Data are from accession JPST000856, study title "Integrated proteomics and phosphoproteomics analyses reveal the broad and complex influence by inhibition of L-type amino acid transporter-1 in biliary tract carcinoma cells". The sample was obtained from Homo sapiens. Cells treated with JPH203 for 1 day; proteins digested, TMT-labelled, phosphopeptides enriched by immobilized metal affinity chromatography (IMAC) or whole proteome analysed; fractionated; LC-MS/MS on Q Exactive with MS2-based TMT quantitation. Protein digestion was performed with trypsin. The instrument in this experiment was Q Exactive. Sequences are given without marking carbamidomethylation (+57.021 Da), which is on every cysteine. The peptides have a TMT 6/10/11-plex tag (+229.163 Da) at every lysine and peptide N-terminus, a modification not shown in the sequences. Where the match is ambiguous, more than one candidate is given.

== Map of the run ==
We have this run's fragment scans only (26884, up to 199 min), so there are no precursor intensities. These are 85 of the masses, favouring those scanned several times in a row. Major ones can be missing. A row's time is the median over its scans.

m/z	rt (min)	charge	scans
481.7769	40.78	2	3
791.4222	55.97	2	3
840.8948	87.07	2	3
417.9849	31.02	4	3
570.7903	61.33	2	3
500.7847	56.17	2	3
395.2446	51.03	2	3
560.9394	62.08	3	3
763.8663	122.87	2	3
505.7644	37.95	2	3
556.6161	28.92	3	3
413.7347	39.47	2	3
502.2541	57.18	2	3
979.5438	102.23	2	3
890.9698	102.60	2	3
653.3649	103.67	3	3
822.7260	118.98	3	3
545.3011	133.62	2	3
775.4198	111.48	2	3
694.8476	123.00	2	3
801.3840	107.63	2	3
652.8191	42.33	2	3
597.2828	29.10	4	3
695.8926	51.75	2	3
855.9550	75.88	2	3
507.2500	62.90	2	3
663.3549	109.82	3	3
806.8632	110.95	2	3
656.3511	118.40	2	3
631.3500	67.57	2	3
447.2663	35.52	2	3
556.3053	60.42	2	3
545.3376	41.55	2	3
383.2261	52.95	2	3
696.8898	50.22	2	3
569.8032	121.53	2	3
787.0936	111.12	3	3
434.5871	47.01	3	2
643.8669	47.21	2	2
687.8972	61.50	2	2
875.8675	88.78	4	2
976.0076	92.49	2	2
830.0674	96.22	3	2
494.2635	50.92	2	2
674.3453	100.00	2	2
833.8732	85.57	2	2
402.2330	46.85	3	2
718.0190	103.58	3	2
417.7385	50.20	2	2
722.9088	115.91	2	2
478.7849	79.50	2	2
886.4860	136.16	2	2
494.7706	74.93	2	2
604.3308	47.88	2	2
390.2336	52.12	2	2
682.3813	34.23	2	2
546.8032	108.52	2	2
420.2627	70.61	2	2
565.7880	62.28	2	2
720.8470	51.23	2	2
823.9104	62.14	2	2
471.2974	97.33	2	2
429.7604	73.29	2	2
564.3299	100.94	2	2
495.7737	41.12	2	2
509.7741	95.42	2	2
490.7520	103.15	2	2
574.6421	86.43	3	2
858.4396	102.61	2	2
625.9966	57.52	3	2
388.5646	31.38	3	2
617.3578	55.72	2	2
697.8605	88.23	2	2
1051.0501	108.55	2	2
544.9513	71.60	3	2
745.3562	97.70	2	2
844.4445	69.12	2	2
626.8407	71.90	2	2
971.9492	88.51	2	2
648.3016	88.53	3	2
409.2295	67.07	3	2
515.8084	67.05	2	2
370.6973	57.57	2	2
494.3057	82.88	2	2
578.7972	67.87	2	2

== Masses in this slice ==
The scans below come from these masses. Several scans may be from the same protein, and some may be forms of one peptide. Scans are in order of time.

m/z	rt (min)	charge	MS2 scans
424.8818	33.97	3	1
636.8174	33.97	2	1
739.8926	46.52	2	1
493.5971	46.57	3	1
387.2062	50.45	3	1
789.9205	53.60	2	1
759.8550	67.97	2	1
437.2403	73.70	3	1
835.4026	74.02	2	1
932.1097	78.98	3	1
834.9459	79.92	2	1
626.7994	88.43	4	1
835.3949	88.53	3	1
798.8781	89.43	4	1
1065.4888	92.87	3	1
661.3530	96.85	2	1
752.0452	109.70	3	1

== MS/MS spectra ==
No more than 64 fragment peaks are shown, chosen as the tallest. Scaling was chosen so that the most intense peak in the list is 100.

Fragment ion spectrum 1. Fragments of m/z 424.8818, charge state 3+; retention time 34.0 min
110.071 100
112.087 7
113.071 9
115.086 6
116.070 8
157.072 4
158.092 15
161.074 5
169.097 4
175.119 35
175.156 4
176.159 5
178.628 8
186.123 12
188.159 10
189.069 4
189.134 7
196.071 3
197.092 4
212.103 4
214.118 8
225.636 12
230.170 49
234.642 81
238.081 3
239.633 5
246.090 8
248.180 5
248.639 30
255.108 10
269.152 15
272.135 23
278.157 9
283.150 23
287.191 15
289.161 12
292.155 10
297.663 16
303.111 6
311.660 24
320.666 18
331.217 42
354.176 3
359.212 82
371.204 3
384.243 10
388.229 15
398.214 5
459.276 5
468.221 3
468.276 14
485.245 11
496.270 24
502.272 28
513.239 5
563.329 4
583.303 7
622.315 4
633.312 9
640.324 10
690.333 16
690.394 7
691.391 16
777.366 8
Call: EHSGMNVNR
Estimated confidence: 99%
Source protein: RNA-binding protein 6 (RBM6, P78332)
Marked peaks:
110.071 100 H immonium
112.087 7 R-NH3 immonium
113.071 9 ?
115.086 6 ?
116.070 8 ?
157.072 4 ?
158.092 15 y1-NH3
161.074 5 int GM-CO
169.097 4 ?
175.119 35 y1
175.156 4 ?
176.159 5 ?
178.628 8 ?
186.123 12 int NV-CO
188.159 10 ?
189.069 4 int GM
189.134 7 ?
196.071 3 ?
197.092 4 ?
212.103 4 ?
214.118 8 int NV
225.636 12 ?
230.170 49 tag ion
234.642 81 ?
238.081 3 ?
239.633 5 b2-H2O++
246.090 8 int MN
248.180 5 ?
248.639 30 b2++
255.108 10 ?
269.152 15 ?
272.135 23 y2-NH3
278.157 9 ?
283.150 23 b3-H2O++
287.191 15 ?
289.161 12 y2
292.155 10 b3++
297.663 16 ?
303.111 6 int GMN
311.660 24 b4-H2O++
320.666 18 b4++
331.217 42 a1
354.176 3 ?
359.212 82 b1
371.204 3 y3-NH3
384.243 10 ?
388.229 15 y3
398.214 5 ?
459.276 5 ?
468.221 3 ?
468.276 14 a2
485.245 11 y4-NH3
496.270 24 b2
502.272 28 y4
513.239 5 ?
563.329 4 ?
583.303 7 b3
622.315 4 b4-H2O
633.312 9 y5
640.324 10 b4
690.333 16 y6
690.394 7 ?
691.391 16 ?
777.366 8 y7

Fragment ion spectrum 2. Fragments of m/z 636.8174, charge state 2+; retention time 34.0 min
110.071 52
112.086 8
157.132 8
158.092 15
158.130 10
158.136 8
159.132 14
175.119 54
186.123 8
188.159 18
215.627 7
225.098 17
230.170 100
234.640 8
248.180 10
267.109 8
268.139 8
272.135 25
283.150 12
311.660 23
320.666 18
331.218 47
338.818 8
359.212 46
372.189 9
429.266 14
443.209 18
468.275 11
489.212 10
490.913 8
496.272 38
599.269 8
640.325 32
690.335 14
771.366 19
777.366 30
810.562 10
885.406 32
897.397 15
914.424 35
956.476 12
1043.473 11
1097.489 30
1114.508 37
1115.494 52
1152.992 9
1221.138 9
The same neutral mass as scan 1, in a different charge state and at about the same time. Shared peaks include that scan's b1, b2, b4, b4++, y1, y6 and y7.
Call: EHSGMNVNR
Estimated confidence: 99%
Source protein: RNA-binding protein 6 (RBM6, P78332)
Marked peaks:
110.071 52 H immonium
112.086 8 R-NH3 immonium
157.132 8 ?
158.092 15 y1-NH3
158.130 10 ?
158.136 8 ?
159.132 14 ?
175.119 54 y1
186.123 8 ?
188.159 18 ?
215.627 7 ?
225.098 17 int HS
230.170 100 tag ion
234.640 8 ?
248.180 10 ?
267.109 8 ?
268.139 8 ?
272.135 25 y2-NH3
283.150 12 ?
311.660 23 b4-H2O++
320.666 18 b4++
331.218 47 a1
338.818 8 ?
359.212 46 b1
372.189 9 ?
429.266 14 ?
443.209 18 b6++
468.275 11 a2
489.212 10 ?
490.913 8 ?
496.272 38 b2
599.269 8 ?
640.325 32 b4
690.335 14 y6
771.366 19 b5
777.366 30 y7
810.562 10 ?
885.406 32 b6
897.397 15 y8-NH3
914.424 35 y8
956.476 12 ?
1043.473 11 ?
1097.489 30 ?
1114.508 37 ?
1115.494 52 ?
1152.992 9 ?
1221.138 9 ?

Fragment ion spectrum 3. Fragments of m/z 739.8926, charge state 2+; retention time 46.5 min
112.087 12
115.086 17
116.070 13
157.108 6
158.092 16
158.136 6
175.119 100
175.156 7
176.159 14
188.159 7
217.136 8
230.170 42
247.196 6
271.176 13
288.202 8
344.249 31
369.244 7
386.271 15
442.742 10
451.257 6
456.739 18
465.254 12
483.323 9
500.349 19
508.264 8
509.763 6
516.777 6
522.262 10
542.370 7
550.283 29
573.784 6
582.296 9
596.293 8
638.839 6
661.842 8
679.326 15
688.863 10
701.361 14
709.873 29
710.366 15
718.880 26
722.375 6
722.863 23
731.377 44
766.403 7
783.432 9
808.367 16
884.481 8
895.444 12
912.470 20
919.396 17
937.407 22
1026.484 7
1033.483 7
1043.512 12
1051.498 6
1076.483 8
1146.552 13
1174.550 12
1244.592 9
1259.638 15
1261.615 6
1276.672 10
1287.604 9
Call: RREEEMMIR
Estimated confidence: 99%
Source protein: Splicing factor, proline- and glutamine-rich (SFPQ, P23246)
Marked peaks:
112.087 12 R-NH3 immonium
115.086 17 ?
116.070 13 ?
157.108 6 y1-H2O
158.092 16 y1-NH3
158.136 6 ?
175.119 100 y1
175.156 7 ?
176.159 14 ?
188.159 7 ?
217.136 8 ?
230.170 42 tag ion
247.196 6 ?
271.176 13 y2-NH3
288.202 8 y2
344.249 31 ?
369.244 7 ?
386.271 15 b1
442.742 10 ?
451.257 6 ?
456.739 18 b5-NH3++
465.254 12 b5++
483.323 9 ?
500.349 19 ?
508.264 8 ?
509.763 6 ?
516.777 6 ?
522.262 10 b6-NH3++
542.370 7 b2
550.283 29 y4
573.784 6 ?
582.296 9 ?
596.293 8 b7++
638.839 6 ?
661.842 8 ?
679.326 15 y5
688.863 10 ?
701.361 14 ?
709.873 29 ?
710.366 15 ?
718.880 26 ?
722.375 6 ?
722.863 23 ?
731.377 44 prec-NH3++
766.403 7 ?
783.432 9 b4-NH3
808.367 16 y6
884.481 8 ?
895.444 12 ?
912.470 20 b5-NH3
919.396 17 y7-H2O
937.407 22 y7
1026.484 7 ?
1033.483 7 ?
1043.512 12 b6-NH3
1051.498 6 ?
1076.483 8 y8-NH3
1146.552 13 ?
1174.550 12 b7-NH3
1244.592 9 ?
1259.638 15 ?
1261.615 6 ?
1276.672 10 ?
1287.604 9 ?

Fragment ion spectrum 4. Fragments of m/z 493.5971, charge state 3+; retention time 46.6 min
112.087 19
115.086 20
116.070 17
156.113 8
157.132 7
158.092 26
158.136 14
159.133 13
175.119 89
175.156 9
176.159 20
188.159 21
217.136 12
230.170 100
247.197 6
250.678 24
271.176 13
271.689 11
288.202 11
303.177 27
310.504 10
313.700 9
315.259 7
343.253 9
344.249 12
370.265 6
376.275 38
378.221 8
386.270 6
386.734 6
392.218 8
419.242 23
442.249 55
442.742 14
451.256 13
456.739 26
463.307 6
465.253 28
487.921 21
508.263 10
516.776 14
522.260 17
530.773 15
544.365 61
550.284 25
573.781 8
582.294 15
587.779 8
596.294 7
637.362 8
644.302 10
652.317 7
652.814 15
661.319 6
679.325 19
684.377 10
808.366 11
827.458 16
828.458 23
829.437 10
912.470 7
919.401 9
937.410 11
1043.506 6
Same neutral mass as scan 3, in a different charge state and at about the same time. The peaks in common include that scan's b5++, b7++, y1, y2, y4, y5, y6 and y7.
Call: RREEEMMIR
Estimated confidence: 99%
Source protein: Splicing factor, proline- and glutamine-rich (SFPQ, P23246)
Marked peaks:
112.087 19 R-NH3 immonium
115.086 20 ?
116.070 17 ?
156.113 8 ?
157.132 7 ?
158.092 26 y1-NH3
158.136 14 ?
159.133 13 ?
175.119 89 y1
175.156 9 ?
176.159 20 ?
188.159 21 ?
217.136 12 ?
230.170 100 tag ion
247.197 6 ?
250.678 24 ?
271.176 13 y2-NH3
271.689 11 b2++
288.202 11 y2
303.177 27 ?
310.504 10 ?
313.700 9 ?
315.259 7 ?
343.253 9 ?
344.249 12 ?
370.265 6 ?
376.275 38 ?
378.221 8 ?
386.270 6 b1
386.734 6 ?
392.218 8 b4-NH3++
419.242 23 y3
442.249 55 ?
442.742 14 ?
451.256 13 ?
456.739 26 b5-NH3++
463.307 6 ?
465.253 28 b5++
487.921 21 prec-NH3+++
508.263 10 ?
516.776 14 ?
522.260 17 b6-NH3++
530.773 15 b6++
544.365 61 ?
550.284 25 y4
573.781 8 ?
582.294 15 ?
587.779 8 b7-NH3++
596.294 7 b7++
637.362 8 ?
644.302 10 ?
652.317 7 ?
652.814 15 ?
661.319 6 y5-H2O
679.325 19 y5
684.377 10 ?
808.366 11 y6
827.458 16 ?
828.458 23 ?
829.437 10 ?
912.470 7 b5-NH3
919.401 9 y7-H2O
937.410 11 y7
1043.506 6 b6-NH3

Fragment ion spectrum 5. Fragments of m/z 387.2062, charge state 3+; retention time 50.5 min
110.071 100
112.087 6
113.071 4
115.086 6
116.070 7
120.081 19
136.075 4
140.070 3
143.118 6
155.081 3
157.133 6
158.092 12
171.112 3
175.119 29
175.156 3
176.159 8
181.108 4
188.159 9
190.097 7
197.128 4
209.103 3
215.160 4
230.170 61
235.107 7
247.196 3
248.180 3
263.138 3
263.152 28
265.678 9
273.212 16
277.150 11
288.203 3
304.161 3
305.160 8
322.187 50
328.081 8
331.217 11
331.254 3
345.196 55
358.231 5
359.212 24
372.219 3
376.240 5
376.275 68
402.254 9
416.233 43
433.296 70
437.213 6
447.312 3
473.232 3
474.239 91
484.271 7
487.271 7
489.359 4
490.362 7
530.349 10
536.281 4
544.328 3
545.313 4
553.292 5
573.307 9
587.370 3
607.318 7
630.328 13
Call: DAHAVDFR
Estimated confidence: 99%
Source protein: RNA-binding protein 6 (RBM6, P78332)
Marked peaks:
110.071 100 H immonium
112.087 6 R-NH3 immonium
113.071 4 ?
115.086 6 ?
116.070 7 ?
120.081 19 F immonium
136.075 4 ?
140.070 3 ?
143.118 6 ?
155.081 3 ?
157.133 6 ?
158.092 12 y1-NH3
171.112 3 ?
175.119 29 y1
175.156 3 ?
176.159 8 ?
181.108 4 ?
188.159 9 ?
190.097 7 ?
197.128 4 ?
209.103 3 ?
215.160 4 ?
230.170 61 tag ion
235.107 7 ?
247.196 3 ?
248.180 3 ?
263.138 3 ?
263.152 28 ?
265.678 9 ?
273.212 16 ?
277.150 11 b3++
288.203 3 ?
304.161 3 y5++
305.160 8 y2-NH3
322.187 50 y2
328.081 8 ?
331.217 11 ?
331.254 3 ?
345.196 55 b1
358.231 5 ?
359.212 24 ?
372.219 3 ?
376.240 5 ?
376.275 68 ?
402.254 9 ?
416.233 43 b2
433.296 70 ?
437.213 6 y3
447.312 3 ?
473.232 3 ?
474.239 91 ?
484.271 7 ?
487.271 7 ?
489.359 4 ?
490.362 7 ?
530.349 10 ?
536.281 4 y4
544.328 3 ?
545.313 4 ?
553.292 5 b3
573.307 9 ?
587.370 3 ?
607.318 7 y5
630.328 13 ?

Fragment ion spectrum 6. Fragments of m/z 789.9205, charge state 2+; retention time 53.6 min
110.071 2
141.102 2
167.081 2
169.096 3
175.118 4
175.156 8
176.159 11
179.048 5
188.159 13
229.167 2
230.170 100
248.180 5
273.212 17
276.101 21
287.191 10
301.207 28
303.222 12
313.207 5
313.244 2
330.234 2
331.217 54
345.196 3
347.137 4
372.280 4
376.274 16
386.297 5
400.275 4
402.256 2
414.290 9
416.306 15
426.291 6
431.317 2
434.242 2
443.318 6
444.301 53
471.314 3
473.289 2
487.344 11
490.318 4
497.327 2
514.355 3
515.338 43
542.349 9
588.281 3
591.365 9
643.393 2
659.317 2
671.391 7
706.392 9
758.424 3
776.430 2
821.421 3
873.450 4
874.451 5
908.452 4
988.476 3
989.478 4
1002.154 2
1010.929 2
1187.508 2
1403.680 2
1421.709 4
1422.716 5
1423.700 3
Call: AIQESN[+0.9840]DTNK
Estimated confidence: 99%
Source protein: UPF0729 protein C18orf32 (C18orf32, Q8TCD1)
Marked peaks:
110.071 2 ?
141.102 2 ?
167.081 2 ?
169.096 3 ?
175.118 4 ?
175.156 8 ?
176.159 11 ?
179.048 5 ?
188.159 13 ?
229.167 2 ?
230.170 100 tag ion
248.180 5 ?
273.212 17 a1
276.101 21 ?
287.191 10 ?
301.207 28 b1
303.222 12 ?
313.207 5 ?
313.244 2 ?
330.234 2 ?
331.217 54 ?
345.196 3 ?
347.137 4 ?
372.280 4 ?
376.274 16 y1
386.297 5 a2
400.275 4 ?
402.256 2 ?
414.290 9 b2
416.306 15 ?
426.291 6 ?
431.317 2 ?
434.242 2 ?
443.318 6 ?
444.301 53 ?
471.314 3 ?
473.289 2 y2-NH3
487.344 11 ?
490.318 4 y2
497.327 2 ?
514.355 3 a3
515.338 43 ?
542.349 9 b3
588.281 3 ?
591.365 9 y3
643.393 2 a4
659.317 2 ?
671.391 7 b4
706.392 9 y4
758.424 3 b5
776.430 2 ?
821.421 3 y5
873.450 4 b6
874.451 5 ?
908.452 4 y6
988.476 3 b7
989.478 4 ?
1002.154 2 ?
1010.929 2 ?
1187.508 2 ?
1403.680 2 ?
1421.709 4 ?
1422.716 5 ?
1423.700 3 ?

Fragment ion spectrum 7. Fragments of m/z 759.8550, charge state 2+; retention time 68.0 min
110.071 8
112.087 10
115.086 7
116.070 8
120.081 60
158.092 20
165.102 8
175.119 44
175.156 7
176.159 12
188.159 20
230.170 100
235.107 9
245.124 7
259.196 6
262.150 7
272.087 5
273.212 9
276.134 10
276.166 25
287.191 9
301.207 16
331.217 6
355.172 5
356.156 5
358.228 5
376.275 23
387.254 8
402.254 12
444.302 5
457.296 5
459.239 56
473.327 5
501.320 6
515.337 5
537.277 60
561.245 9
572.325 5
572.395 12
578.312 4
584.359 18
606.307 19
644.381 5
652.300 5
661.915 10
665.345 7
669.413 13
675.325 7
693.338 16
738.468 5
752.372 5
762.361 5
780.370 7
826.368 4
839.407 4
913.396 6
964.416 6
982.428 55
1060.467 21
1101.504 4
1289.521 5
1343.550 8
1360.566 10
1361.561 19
Call: GGDFSSSDFQSR
Estimated confidence: 99%
Source protein: RNA-binding protein 6 (RBM6, P78332)
Marked peaks:
110.071 8 ?
112.087 10 R-NH3 immonium
115.086 7 ?
116.070 8 ?
120.081 60 F immonium
158.092 20 y1-NH3
165.102 8 ?
175.119 44 y1
175.156 7 ?
176.159 12 ?
188.159 20 ?
230.170 100 tag ion
235.107 9 int FS
245.124 7 y2-NH3
259.196 6 a1
262.150 7 y2
272.087 5 ?
273.212 9 ?
276.134 10 int FQ
276.166 25 ?
287.191 9 b1
301.207 16 ?
331.217 6 ?
355.172 5 ?
356.156 5 ?
358.228 5 ?
376.275 23 ?
387.254 8 ?
402.254 12 ?
444.302 5 ?
457.296 5 ?
459.239 56 b3
473.327 5 ?
501.320 6 ?
515.337 5 ?
537.277 60 y4
561.245 9 ?
572.325 5 ?
572.395 12 ?
578.312 4 a4
584.359 18 ?
606.307 19 b4
644.381 5 ?
652.300 5 y5
661.915 10 ?
665.345 7 a5
669.413 13 ?
675.325 7 b5-H2O
693.338 16 b5
738.468 5 ?
752.372 5 a6
762.361 5 b6-H2O
780.370 7 b6
826.368 4 y7
839.407 4 ?
913.396 6 y8
964.416 6 b8-H2O
982.428 55 b8
1060.467 21 y9
1101.504 4 ?
1289.521 5 ?
1343.550 8 ?
1360.566 10 ?
1361.561 19 ?

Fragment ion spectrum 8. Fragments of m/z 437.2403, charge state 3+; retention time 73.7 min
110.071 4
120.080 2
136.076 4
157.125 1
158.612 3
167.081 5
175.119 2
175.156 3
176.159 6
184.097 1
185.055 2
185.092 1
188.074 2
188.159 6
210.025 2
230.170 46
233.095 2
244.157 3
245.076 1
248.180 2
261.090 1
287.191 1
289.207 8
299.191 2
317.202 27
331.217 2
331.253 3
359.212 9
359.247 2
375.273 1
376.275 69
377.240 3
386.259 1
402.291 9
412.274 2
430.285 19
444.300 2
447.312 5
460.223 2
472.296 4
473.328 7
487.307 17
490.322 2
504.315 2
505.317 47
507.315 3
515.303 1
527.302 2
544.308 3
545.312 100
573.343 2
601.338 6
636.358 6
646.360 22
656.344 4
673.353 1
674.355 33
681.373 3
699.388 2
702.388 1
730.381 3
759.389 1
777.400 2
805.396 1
Call: SLDEMEK
Estimated confidence: 99%
Source protein: Splicing factor, proline- and glutamine-rich (SFPQ, P23246)
Marked peaks:
110.071 4 ?
120.080 2 ?
136.076 4 ?
157.125 1 ?
158.612 3 ?
167.081 5 ?
175.119 2 ?
175.156 3 ?
176.159 6 ?
184.097 1 ?
185.055 2 ?
185.092 1 ?
188.074 2 ?
188.159 6 ?
210.025 2 ?
230.170 46 tag ion
233.095 2 int EM-CO
244.157 3 y2-H2O++
245.076 1 int DE
248.180 2 ?
261.090 1 int EM
287.191 1 ?
289.207 8 a1
299.191 2 ?
317.202 27 b1
331.217 2 ?
331.253 3 ?
359.212 9 ?
359.247 2 y1-NH3
375.273 1 ?
376.275 69 y1
377.240 3 ?
386.259 1 ?
402.291 9 a2
412.274 2 b2-H2O
430.285 19 b2
444.300 2 ?
447.312 5 ?
460.223 2 ?
472.296 4 ?
473.328 7 ?
487.307 17 y2-H2O
490.322 2 ?
504.315 2 ?
505.317 47 y2
507.315 3 ?
515.303 1 ?
527.302 2 b3-H2O
544.308 3 ?
545.312 100 b3
573.343 2 ?
601.338 6 ?
636.358 6 y3
646.360 22 a4
656.344 4 b4-H2O
673.353 1 ?
674.355 33 b4
681.373 3 ?
699.388 2 ?
702.388 1 ?
730.381 3 ?
759.389 1 ?
777.400 2 a5
805.396 1 b5

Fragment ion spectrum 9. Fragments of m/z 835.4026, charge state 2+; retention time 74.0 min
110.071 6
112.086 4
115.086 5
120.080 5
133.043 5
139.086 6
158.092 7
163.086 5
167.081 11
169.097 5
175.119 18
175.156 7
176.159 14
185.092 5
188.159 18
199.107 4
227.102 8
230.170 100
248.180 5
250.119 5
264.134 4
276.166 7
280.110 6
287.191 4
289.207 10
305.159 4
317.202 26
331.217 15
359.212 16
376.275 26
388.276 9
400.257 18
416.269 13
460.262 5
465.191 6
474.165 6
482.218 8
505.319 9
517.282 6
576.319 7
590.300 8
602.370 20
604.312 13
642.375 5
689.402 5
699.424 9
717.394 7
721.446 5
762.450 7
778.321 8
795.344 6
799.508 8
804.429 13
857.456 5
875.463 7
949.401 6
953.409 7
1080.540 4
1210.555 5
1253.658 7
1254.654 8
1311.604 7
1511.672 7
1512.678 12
Call: ETGSISAPSECFR
Estimated confidence: 99%
Source protein: Sex comb on midleg-like protein 2 (SCML2, Q9UQR0)
Marked peaks:
110.071 6 ?
112.086 4 R-NH3 immonium
115.086 5 ?
120.080 5 F immonium
133.043 5 C(cam) immonium
139.086 6 ?
158.092 7 y1-NH3
163.086 5 ?
167.081 11 ?
169.097 5 ?
175.119 18 y1
175.156 7 ?
176.159 14 ?
185.092 5 ?
188.159 18 ?
199.107 4 ?
227.102 8 ?
230.170 100 tag ion
248.180 5 ?
250.119 5 ?
264.134 4 ?
276.166 7 ?
280.110 6 ?
287.191 4 ?
289.207 10 ?
305.159 4 y2-NH3
317.202 26 ?
331.217 15 a1
359.212 16 b1
376.275 26 ?
388.276 9 ?
400.257 18 ?
416.269 13 ?
460.262 5 b2
465.191 6 y3-NH3
474.165 6 int PSEC
482.218 8 y3
505.319 9 ?
517.282 6 b3
576.319 7 a4
590.300 8 ?
602.370 20 ?
604.312 13 b4
642.375 5 ?
689.402 5 a5
699.424 9 ?
717.394 7 b5
721.446 5 ?
762.450 7 ?
778.321 8 y6-NH3
795.344 6 y6
799.508 8 ?
804.429 13 b6
857.456 5 b7-H2O
875.463 7 b7
949.401 6 ?
953.409 7 y8
1080.540 4 ?
1210.555 5 y11
1253.658 7 ?
1254.654 8 ?
1311.604 7 y12
1511.672 7 ?
1512.678 12 ?

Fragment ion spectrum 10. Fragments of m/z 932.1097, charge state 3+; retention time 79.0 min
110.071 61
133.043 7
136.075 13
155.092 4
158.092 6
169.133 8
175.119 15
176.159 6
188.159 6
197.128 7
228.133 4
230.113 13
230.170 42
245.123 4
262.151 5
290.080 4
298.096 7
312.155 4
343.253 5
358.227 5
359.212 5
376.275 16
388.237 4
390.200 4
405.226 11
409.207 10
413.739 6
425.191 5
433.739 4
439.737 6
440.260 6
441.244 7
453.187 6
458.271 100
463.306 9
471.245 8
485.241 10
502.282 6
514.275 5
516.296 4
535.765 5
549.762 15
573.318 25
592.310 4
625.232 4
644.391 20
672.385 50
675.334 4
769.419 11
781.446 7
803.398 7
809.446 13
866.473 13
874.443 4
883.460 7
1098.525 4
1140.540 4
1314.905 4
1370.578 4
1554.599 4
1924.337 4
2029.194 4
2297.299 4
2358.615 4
Call: GTQGVHCEINVDDCNPPVDPVSR
Estimated confidence: 99%
Source protein: Neurogenic locus notch homolog protein 1 (NOTCH1, P46531)
Marked peaks:
110.071 61 H immonium
133.043 7 C(cam) immonium
136.075 13 ?
155.092 4 ?
158.092 6 y1-NH3
169.133 8 int PV-CO
175.119 15 y1
176.159 6 ?
188.159 6 ?
197.128 7 int PV
228.133 4 int IN
230.113 13 int TQ
230.170 42 tag ion
245.123 4 y2-NH3
262.151 5 y2
290.080 4 int CE
298.096 7 int HC
312.155 4 int PVD
343.253 5 ?
358.227 5 ?
359.212 5 ?
376.275 16 ?
388.237 4 b2
390.200 4 ?
405.226 11 b6++
409.207 10 int PPVD
413.739 6 ?
425.191 5 ?
433.739 4 y8++
439.737 6 ?
440.260 6 y4-H2O
441.244 7 y4-NH3
453.187 6 ?
458.271 100 y4
463.306 9 ?
471.245 8 ?
485.241 10 b7++
502.282 6 ?
514.275 5 ?
516.296 4 b3
535.765 5 ?
549.762 15 b8++
573.318 25 b4
592.310 4 ?
625.232 4 ?
644.391 20 a5
672.385 50 b5
675.334 4 ?
769.419 11 y7
781.446 7 a6
803.398 7 ?
809.446 13 b6
866.473 13 y8
874.443 4 ?
883.460 7 ?
1098.525 4 b8
1140.540 4 y10
1314.905 4 ?
1370.578 4 ?
1554.599 4 ?
1924.337 4 ?
2029.194 4 ?
2297.299 4 ?
2358.615 4 ?

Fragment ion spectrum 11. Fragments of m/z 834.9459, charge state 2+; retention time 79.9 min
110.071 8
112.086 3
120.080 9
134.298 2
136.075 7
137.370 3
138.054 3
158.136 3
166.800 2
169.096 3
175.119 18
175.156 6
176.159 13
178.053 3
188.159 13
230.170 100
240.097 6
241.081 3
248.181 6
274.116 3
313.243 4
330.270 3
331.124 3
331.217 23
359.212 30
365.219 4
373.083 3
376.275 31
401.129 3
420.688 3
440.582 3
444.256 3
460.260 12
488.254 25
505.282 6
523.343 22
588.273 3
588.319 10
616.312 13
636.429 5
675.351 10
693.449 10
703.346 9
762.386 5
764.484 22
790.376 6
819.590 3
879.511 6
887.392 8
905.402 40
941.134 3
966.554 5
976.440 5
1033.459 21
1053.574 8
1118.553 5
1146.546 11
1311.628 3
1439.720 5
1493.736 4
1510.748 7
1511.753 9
Call: EEQSSDAGLFK
Estimated confidence: 99%
Source protein: RNA-binding protein 6 (RBM6, P78332)
Marked peaks:
110.071 8 ?
112.086 3 ?
120.080 9 F immonium
134.298 2 ?
136.075 7 ?
137.370 3 ?
138.054 3 ?
158.136 3 ?
166.800 2 ?
169.096 3 ?
175.119 18 ?
175.156 6 ?
176.159 13 ?
178.053 3 ?
188.159 13 ?
230.170 100 tag ion
240.097 6 ?
241.081 3 ?
248.181 6 ?
274.116 3 ?
313.243 4 ?
330.270 3 ?
331.124 3 int SDAG
331.217 23 a1
359.212 30 b1
365.219 4 ?
373.083 3 ?
376.275 31 y1
401.129 3 ?
420.688 3 ?
440.582 3 ?
444.256 3 ?
460.260 12 a2
488.254 25 b2
505.282 6 ?
523.343 22 y2
588.273 3 ?
588.319 10 a3
616.312 13 b3
636.429 5 y3
675.351 10 a4
693.449 10 y4
703.346 9 b4
762.386 5 a5
764.484 22 y5
790.376 6 b5
819.590 3 ?
879.511 6 y6
887.392 8 b6-H2O
905.402 40 b6
941.134 3 ?
966.554 5 ?
976.440 5 b7
1033.459 21 b8
1053.574 8 y8
1118.553 5 a9
1146.546 11 b9
1311.628 3 ?
1439.720 5 ?
1493.736 4 ?
1510.748 7 ?
1511.753 9 ?

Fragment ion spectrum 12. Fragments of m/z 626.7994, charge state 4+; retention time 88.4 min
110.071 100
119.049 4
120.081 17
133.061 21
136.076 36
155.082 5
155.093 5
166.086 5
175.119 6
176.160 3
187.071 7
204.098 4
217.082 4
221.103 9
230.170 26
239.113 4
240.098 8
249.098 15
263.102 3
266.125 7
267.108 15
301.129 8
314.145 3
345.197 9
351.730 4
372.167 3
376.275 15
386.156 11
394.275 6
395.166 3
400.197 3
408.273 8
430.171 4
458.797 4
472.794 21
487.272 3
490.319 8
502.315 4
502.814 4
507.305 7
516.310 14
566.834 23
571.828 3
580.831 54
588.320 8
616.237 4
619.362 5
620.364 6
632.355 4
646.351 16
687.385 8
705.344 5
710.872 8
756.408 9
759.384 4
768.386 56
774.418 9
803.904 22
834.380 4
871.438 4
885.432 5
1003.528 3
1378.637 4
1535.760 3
Call: DKLESEMEDAYHEHQAN
Estimated confidence: 99%
Source protein: Splicing factor, proline- and glutamine-rich (SFPQ, P23246)
Marked peaks:
110.071 100 H immonium
119.049 4 ?
120.081 17 ?
133.061 21 y1
136.076 36 Y immonium
155.082 5 ?
155.093 5 ?
166.086 5 ?
175.119 6 ?
176.160 3 ?
187.071 7 y2-NH3
204.098 4 y2
217.082 4 int ES
221.103 9 ?
230.170 26 tag ion
239.113 4 int HE-CO
240.098 8 ?
249.098 15 int HE-H2O
263.102 3 ?
266.125 7 int HQ
267.108 15 int HE
301.129 8 int YH
314.145 3 y3-H2O
345.197 9 b1
351.730 4 b2++
372.167 3 int AYH
376.275 15 ?
386.156 11 ?
394.275 6 ?
395.166 3 int EHQ
400.197 3 ?
408.273 8 b3++
430.171 4 int YHE
458.797 4 ?
472.794 21 b4++
487.272 3 ?
490.319 8 ?
502.315 4 ?
502.814 4 ?
507.305 7 b5-H2O++
516.310 14 b5++
566.834 23 ?
571.828 3 b6-H2O++
580.831 54 b6++
588.320 8 ?
616.237 4 ?
619.362 5 ?
620.364 6 ?
632.355 4 ?
646.351 16 b7++
687.385 8 ?
705.344 5 ?
710.872 8 b8++
756.408 9 ?
759.384 4 b9-H2O++
768.386 56 b9++
774.418 9 ?
803.904 22 b10++
834.380 4 ?
871.438 4 ?
885.432 5 b11++
1003.528 3 ?
1378.637 4 ?
1535.760 3 b9

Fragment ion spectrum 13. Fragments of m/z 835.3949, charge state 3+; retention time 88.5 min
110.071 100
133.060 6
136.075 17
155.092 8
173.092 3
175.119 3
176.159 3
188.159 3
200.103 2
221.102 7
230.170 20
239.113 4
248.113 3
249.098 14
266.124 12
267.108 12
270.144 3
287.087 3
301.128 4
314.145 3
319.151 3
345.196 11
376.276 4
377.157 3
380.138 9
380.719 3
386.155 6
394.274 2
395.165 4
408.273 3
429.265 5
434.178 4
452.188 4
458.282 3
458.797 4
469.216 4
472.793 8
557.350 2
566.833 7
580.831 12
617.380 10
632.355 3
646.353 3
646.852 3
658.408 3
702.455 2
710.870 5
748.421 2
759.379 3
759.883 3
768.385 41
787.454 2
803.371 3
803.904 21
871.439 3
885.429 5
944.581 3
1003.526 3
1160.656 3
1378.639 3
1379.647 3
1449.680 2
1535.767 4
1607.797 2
The same neutral mass as scan 12, in a different charge state and at about the same time. The peaks in common include scan 12's b6++, b7++, b8++, b9, b9++, b10++, b11++ and y1.
Call: DKLESEMEDAYHEHQAN
Estimated confidence: 99%
Source protein: Splicing factor, proline- and glutamine-rich (SFPQ, P23246)
Marked peaks:
110.071 100 H immonium
133.060 6 y1
136.075 17 Y immonium
155.092 8 ?
173.092 3 ?
175.119 3 ?
176.159 3 ?
188.159 3 ?
200.103 2 int QA
221.102 7 ?
230.170 20 tag ion
239.113 4 int HE-CO
248.113 3 ?
249.098 14 int HE-H2O
266.124 12 int HQ
267.108 12 int HE
270.144 3 ?
287.087 3 ?
301.128 4 int YH
314.145 3 y3-H2O
319.151 3 ?
345.196 11 b1
376.276 4 ?
377.157 3 int EHQ-H2O
380.138 9 ?
380.719 3 ?
386.155 6 ?
394.274 2 ?
395.165 4 int EHQ
408.273 3 b3++
429.265 5 ?
434.178 4 ?
452.188 4 y4-NH3
458.282 3 ?
458.797 4 ?
469.216 4 y4
472.793 8 b4++
557.350 2 ?
566.833 7 ?
580.831 12 b6++
617.380 10 ?
632.355 3 ?
646.353 3 b7++
646.852 3 b7++ iso1
658.408 3 ?
702.455 2 b2
710.870 5 b8++
748.421 2 ?
759.379 3 b9-H2O++
759.883 3 b9-H2O++ iso1
768.385 41 b9++
787.454 2 ?
803.371 3 ?
803.904 21 b10++
871.439 3 ?
885.429 5 b11++
944.581 3 b4
1003.526 3 ?
1160.656 3 b6
1378.639 3 ?
1379.647 3 ?
1449.680 2 ?
1535.767 4 b9
1607.797 2 ?

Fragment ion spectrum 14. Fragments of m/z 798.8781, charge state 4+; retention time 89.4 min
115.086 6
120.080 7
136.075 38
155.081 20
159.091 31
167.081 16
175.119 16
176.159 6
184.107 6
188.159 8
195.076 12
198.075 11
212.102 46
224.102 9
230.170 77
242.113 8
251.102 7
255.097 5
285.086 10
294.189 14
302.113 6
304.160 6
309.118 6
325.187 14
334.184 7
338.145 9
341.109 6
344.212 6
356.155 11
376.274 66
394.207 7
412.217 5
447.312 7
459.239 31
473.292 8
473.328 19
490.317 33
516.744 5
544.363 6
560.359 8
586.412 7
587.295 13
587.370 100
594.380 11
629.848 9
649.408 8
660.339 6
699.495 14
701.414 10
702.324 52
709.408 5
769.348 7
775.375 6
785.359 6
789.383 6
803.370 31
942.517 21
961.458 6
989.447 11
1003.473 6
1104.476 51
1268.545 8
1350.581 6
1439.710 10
Call: NDQDTWDYTNPNLSGQGDPGSNPNK
Estimated confidence: 99%
Source protein: Heterogeneous nuclear ribonucleoprotein L (HNRNPL, P14866)
Marked peaks:
115.086 6 ?
120.080 7 ?
136.075 38 Y immonium
155.081 20 int PG
159.091 31 W immonium
167.081 16 ?
175.119 16 ?
176.159 6 ?
184.107 6 int NP-CO
188.159 8 ?
195.076 12 ?
198.075 11 ?
212.102 46 int NP
224.102 9 int PGS-H2O
230.170 77 tag ion
242.113 8 int PGS
251.102 7 ?
255.097 5 ?
285.086 10 ?
294.189 14 y3++
302.113 6 int WD
304.160 6 ?
309.118 6 ?
325.187 14 int PNL
334.184 7 ?
338.145 9 ?
341.109 6 ?
344.212 6 b1
356.155 11 int PGSN
376.274 66 y1
394.207 7 ?
412.217 5 int PNLS
447.312 7 ?
459.239 31 b2
473.292 8 y2-NH3
473.328 19 ?
490.317 33 y2
516.744 5 ?
544.363 6 ?
560.359 8 ?
586.412 7 ?
587.295 13 b3
587.370 100 y3
594.380 11 ?
629.848 9 ?
649.408 8 ?
660.339 6 ?
699.495 14 ?
701.414 10 y4
702.324 52 b4
709.408 5 ?
769.348 7 ?
775.375 6 a5
785.359 6 b5-H2O
789.383 6 ?
803.370 31 b5
942.517 21 y7
961.458 6 a6
989.447 11 b6
1003.473 6 ?
1104.476 51 b7
1268.545 8 ?
1350.581 6 b9-H2O
1439.710 10 ?

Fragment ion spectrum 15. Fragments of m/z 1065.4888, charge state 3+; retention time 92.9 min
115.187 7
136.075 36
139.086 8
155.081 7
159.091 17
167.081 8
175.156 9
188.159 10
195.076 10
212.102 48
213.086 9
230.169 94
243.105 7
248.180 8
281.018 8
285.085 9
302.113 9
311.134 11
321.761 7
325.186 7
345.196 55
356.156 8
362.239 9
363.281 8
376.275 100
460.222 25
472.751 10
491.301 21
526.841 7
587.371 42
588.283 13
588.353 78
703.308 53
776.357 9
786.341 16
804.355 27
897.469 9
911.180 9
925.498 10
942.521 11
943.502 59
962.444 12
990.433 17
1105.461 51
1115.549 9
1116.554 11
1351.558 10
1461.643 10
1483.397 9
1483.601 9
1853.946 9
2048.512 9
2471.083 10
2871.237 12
Call: N[+0.9840]DQDTWDYTNPNLSGQGDPGSNPN[+0.9840]K
Estimated confidence: 98%
Source protein: Heterogeneous nuclear ribonucleoprotein L (HNRNPL, P14866)
Marked peaks:
115.187 7 ?
136.075 36 Y immonium
139.086 8 ?
155.081 7 int PG
159.091 17 W immonium
167.081 8 ?
175.156 9 ?
188.159 10 ?
195.076 10 ?
212.102 48 int NP
213.086 9 int DP
230.169 94 tag ion
243.105 7 ?
248.180 8 ?
281.018 8 ?
285.085 9 ?
302.113 9 int WD
311.134 11 ?
321.761 7 ?
325.186 7 int PNL
345.196 55 b1
356.156 8 int PGSN
362.239 9 ?
363.281 8 ?
376.275 100 y1
460.222 25 b2
472.751 10 ?
491.301 21 y2
526.841 7 ?
587.371 42 ?
588.283 13 b3
588.353 78 y3
703.308 53 b4
776.357 9 a5
786.341 16 b5-H2O
804.355 27 b5
897.469 9 ?
911.180 9 ?
925.498 10 y7-H2O
942.521 11 ?
943.502 59 y7
962.444 12 a6
990.433 17 b6
1105.461 51 b7
1115.549 9 y9
1116.554 11 y9 iso1
1351.558 10 b9-H2O
1461.643 10 ?
1483.397 9 ?
1483.601 9 b10
1853.946 9 ?
2048.512 9 ?
2471.083 10 ?
2871.237 12 ?

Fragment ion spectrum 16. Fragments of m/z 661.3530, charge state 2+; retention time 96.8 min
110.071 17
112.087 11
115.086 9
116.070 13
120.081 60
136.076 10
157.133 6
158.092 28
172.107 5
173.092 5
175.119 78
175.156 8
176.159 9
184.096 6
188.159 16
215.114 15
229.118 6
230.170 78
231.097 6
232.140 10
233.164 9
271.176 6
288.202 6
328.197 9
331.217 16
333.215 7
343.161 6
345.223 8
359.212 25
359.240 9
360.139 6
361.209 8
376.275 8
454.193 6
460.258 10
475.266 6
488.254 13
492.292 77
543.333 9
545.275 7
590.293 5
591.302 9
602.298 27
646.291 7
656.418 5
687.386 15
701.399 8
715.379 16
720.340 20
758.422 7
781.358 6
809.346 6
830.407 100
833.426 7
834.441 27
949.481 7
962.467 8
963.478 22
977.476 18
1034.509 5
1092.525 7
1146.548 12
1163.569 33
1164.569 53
Call: EEGGLDFLGR
Estimated confidence: 99%
Source protein: RNA-binding protein 6 (RBM6, P78332)
Marked peaks:
110.071 17 ?
112.087 11 R-NH3 immonium
115.086 9 ?
116.070 13 ?
120.081 60 F immonium
136.076 10 ?
157.133 6 ?
158.092 28 y1-NH3
172.107 5 ?
173.092 5 ?
175.119 78 y1
175.156 8 ?
176.159 9 ?
184.096 6 ?
188.159 16 ?
215.114 15 y2-NH3
229.118 6 int LD
230.170 78 tag ion
231.097 6 ?
232.140 10 y2
233.164 9 ?
271.176 6 ?
288.202 6 ?
328.197 9 y3-NH3
331.217 16 a1
333.215 7 ?
343.161 6 int GGLD
345.223 8 y3
359.212 25 b1
359.240 9 ?
360.139 6 ?
361.209 8 ?
376.275 8 ?
454.193 6 ?
460.258 10 a2
475.266 6 y4-NH3
488.254 13 b2
492.292 77 y4
543.333 9 ?
545.275 7 b3
590.293 5 y5-NH3
591.302 9 ?
602.298 27 b4
646.291 7 ?
656.418 5 ?
687.386 15 a5
701.399 8 ?
715.379 16 b5
720.340 20 ?
758.422 7 ?
781.358 6 ?
809.346 6 ?
830.407 100 b6
833.426 7 ?
834.441 27 y8
949.481 7 a7
962.467 8 ?
963.478 22 y9
977.476 18 b7
1034.509 5 ?
1092.525 7 ?
1146.548 12 ?
1163.569 33 ?
1164.569 53 ?

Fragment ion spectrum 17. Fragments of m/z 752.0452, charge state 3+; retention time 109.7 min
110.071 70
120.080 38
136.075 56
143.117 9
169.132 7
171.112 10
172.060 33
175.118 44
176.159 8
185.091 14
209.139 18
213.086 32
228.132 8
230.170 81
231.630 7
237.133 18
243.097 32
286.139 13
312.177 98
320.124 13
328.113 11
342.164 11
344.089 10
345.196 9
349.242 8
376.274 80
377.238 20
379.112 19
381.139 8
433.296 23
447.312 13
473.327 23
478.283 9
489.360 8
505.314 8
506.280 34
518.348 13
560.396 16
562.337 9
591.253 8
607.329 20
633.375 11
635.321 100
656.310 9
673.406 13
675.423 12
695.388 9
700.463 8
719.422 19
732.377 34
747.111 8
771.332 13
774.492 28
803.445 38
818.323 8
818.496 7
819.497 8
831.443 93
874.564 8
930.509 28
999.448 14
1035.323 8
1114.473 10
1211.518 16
Call: FEEPVVLPDLDDQTDHR
Estimated confidence: 99%
Source protein: Neurogenic locus notch homolog protein 1 (NOTCH1, P46531)
Marked peaks:
110.071 70 H immonium
120.080 38 F immonium
136.075 56 ?
143.117 9 ?
169.132 7 ?
171.112 10 ?
172.060 33 ?
175.118 44 y1
176.159 8 ?
185.091 14 int PD-CO
209.139 18 ?
213.086 32 int PD
228.132 8 ?
230.170 81 tag ion
231.630 7 ?
237.133 18 ?
243.097 32 ?
286.139 13 ?
312.177 98 y2
320.124 13 ?
328.113 11 ?
342.164 11 ?
344.089 10 ?
345.196 9 ?
349.242 8 a1
376.274 80 ?
377.238 20 b1
379.112 19 ?
381.139 8 ?
433.296 23 ?
447.312 13 ?
473.327 23 ?
478.283 9 a2
489.360 8 ?
505.314 8 ?
506.280 34 b2
518.348 13 ?
560.396 16 ?
562.337 9 ?
591.253 8 ?
607.329 20 a3
633.375 11 ?
635.321 100 b3
656.310 9 y5
673.406 13 ?
675.423 12 ?
695.388 9 ?
700.463 8 ?
719.422 19 ?
732.377 34 b4
747.111 8 ?
771.332 13 y6
774.492 28 ?
803.445 38 a5
818.323 8 ?
818.496 7 ?
819.497 8 ?
831.443 93 b5
874.564 8 ?
930.509 28 b6
999.448 14 y8
1035.323 8 ?
1114.473 10 y9
1211.518 16 y10

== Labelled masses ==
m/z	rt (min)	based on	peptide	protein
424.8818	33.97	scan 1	EHSGMNVNR	RBM6
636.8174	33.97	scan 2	EHSGMNVNR	RBM6
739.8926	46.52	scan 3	RREEEMMIR	SFPQ
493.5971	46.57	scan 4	RREEEMMIR	SFPQ
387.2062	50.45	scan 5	DAHAVDFR	RBM6
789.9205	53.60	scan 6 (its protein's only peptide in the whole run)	AIQESN[+0.9840]DTNK	C18orf32 (rests on one peptide)
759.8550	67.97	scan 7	GGDFSSSDFQSR	RBM6
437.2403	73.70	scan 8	SLDEMEK	SFPQ
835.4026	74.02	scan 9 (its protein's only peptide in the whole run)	ETGSISAPSECFR	SCML2 (rests on one peptide)
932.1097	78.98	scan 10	GTQGVHCEINVDDCNPPVDPVSR	NOTCH1
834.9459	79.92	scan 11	EEQSSDAGLFK	RBM6
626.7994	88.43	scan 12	DKLESEMEDAYHEHQAN	SFPQ
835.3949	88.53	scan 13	DKLESEMEDAYHEHQAN	SFPQ
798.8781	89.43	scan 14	NDQDTWDYTNPNLSGQGDPGSNPNK	HNRNPL
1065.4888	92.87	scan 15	N[+0.9840]DQDTWDYTNPNLSGQGDPGSNPN[+0.9840]K	HNRNPL
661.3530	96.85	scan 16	EEGGLDFLGR	RBM6
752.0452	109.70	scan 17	FEEPVVLPDLDDQTDHR	NOTCH1

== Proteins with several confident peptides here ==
- Scans 1, 2, 5, 7, 11 and 16: 5 peptides of RNA-binding protein 6 (RBM6, P78332). These scans cover residues 97-108, 159-166, 304-312 and 376-396 of its 1123 residues.
- Scans 3, 4, 8, 12 and 13: 3 peptides of Splicing factor, proline- and glutamine-rich (SFPQ, P23246). These scans cover residues 496-502, 517-533 and 573-581 of its 707 residues.
- Scans 10 and 17: 2 peptides of Neurogenic locus notch homolog protein 1 (NOTCH1, P46531). These scans cover residues 1212-1234 and 1825-1841 of its 2555 residues.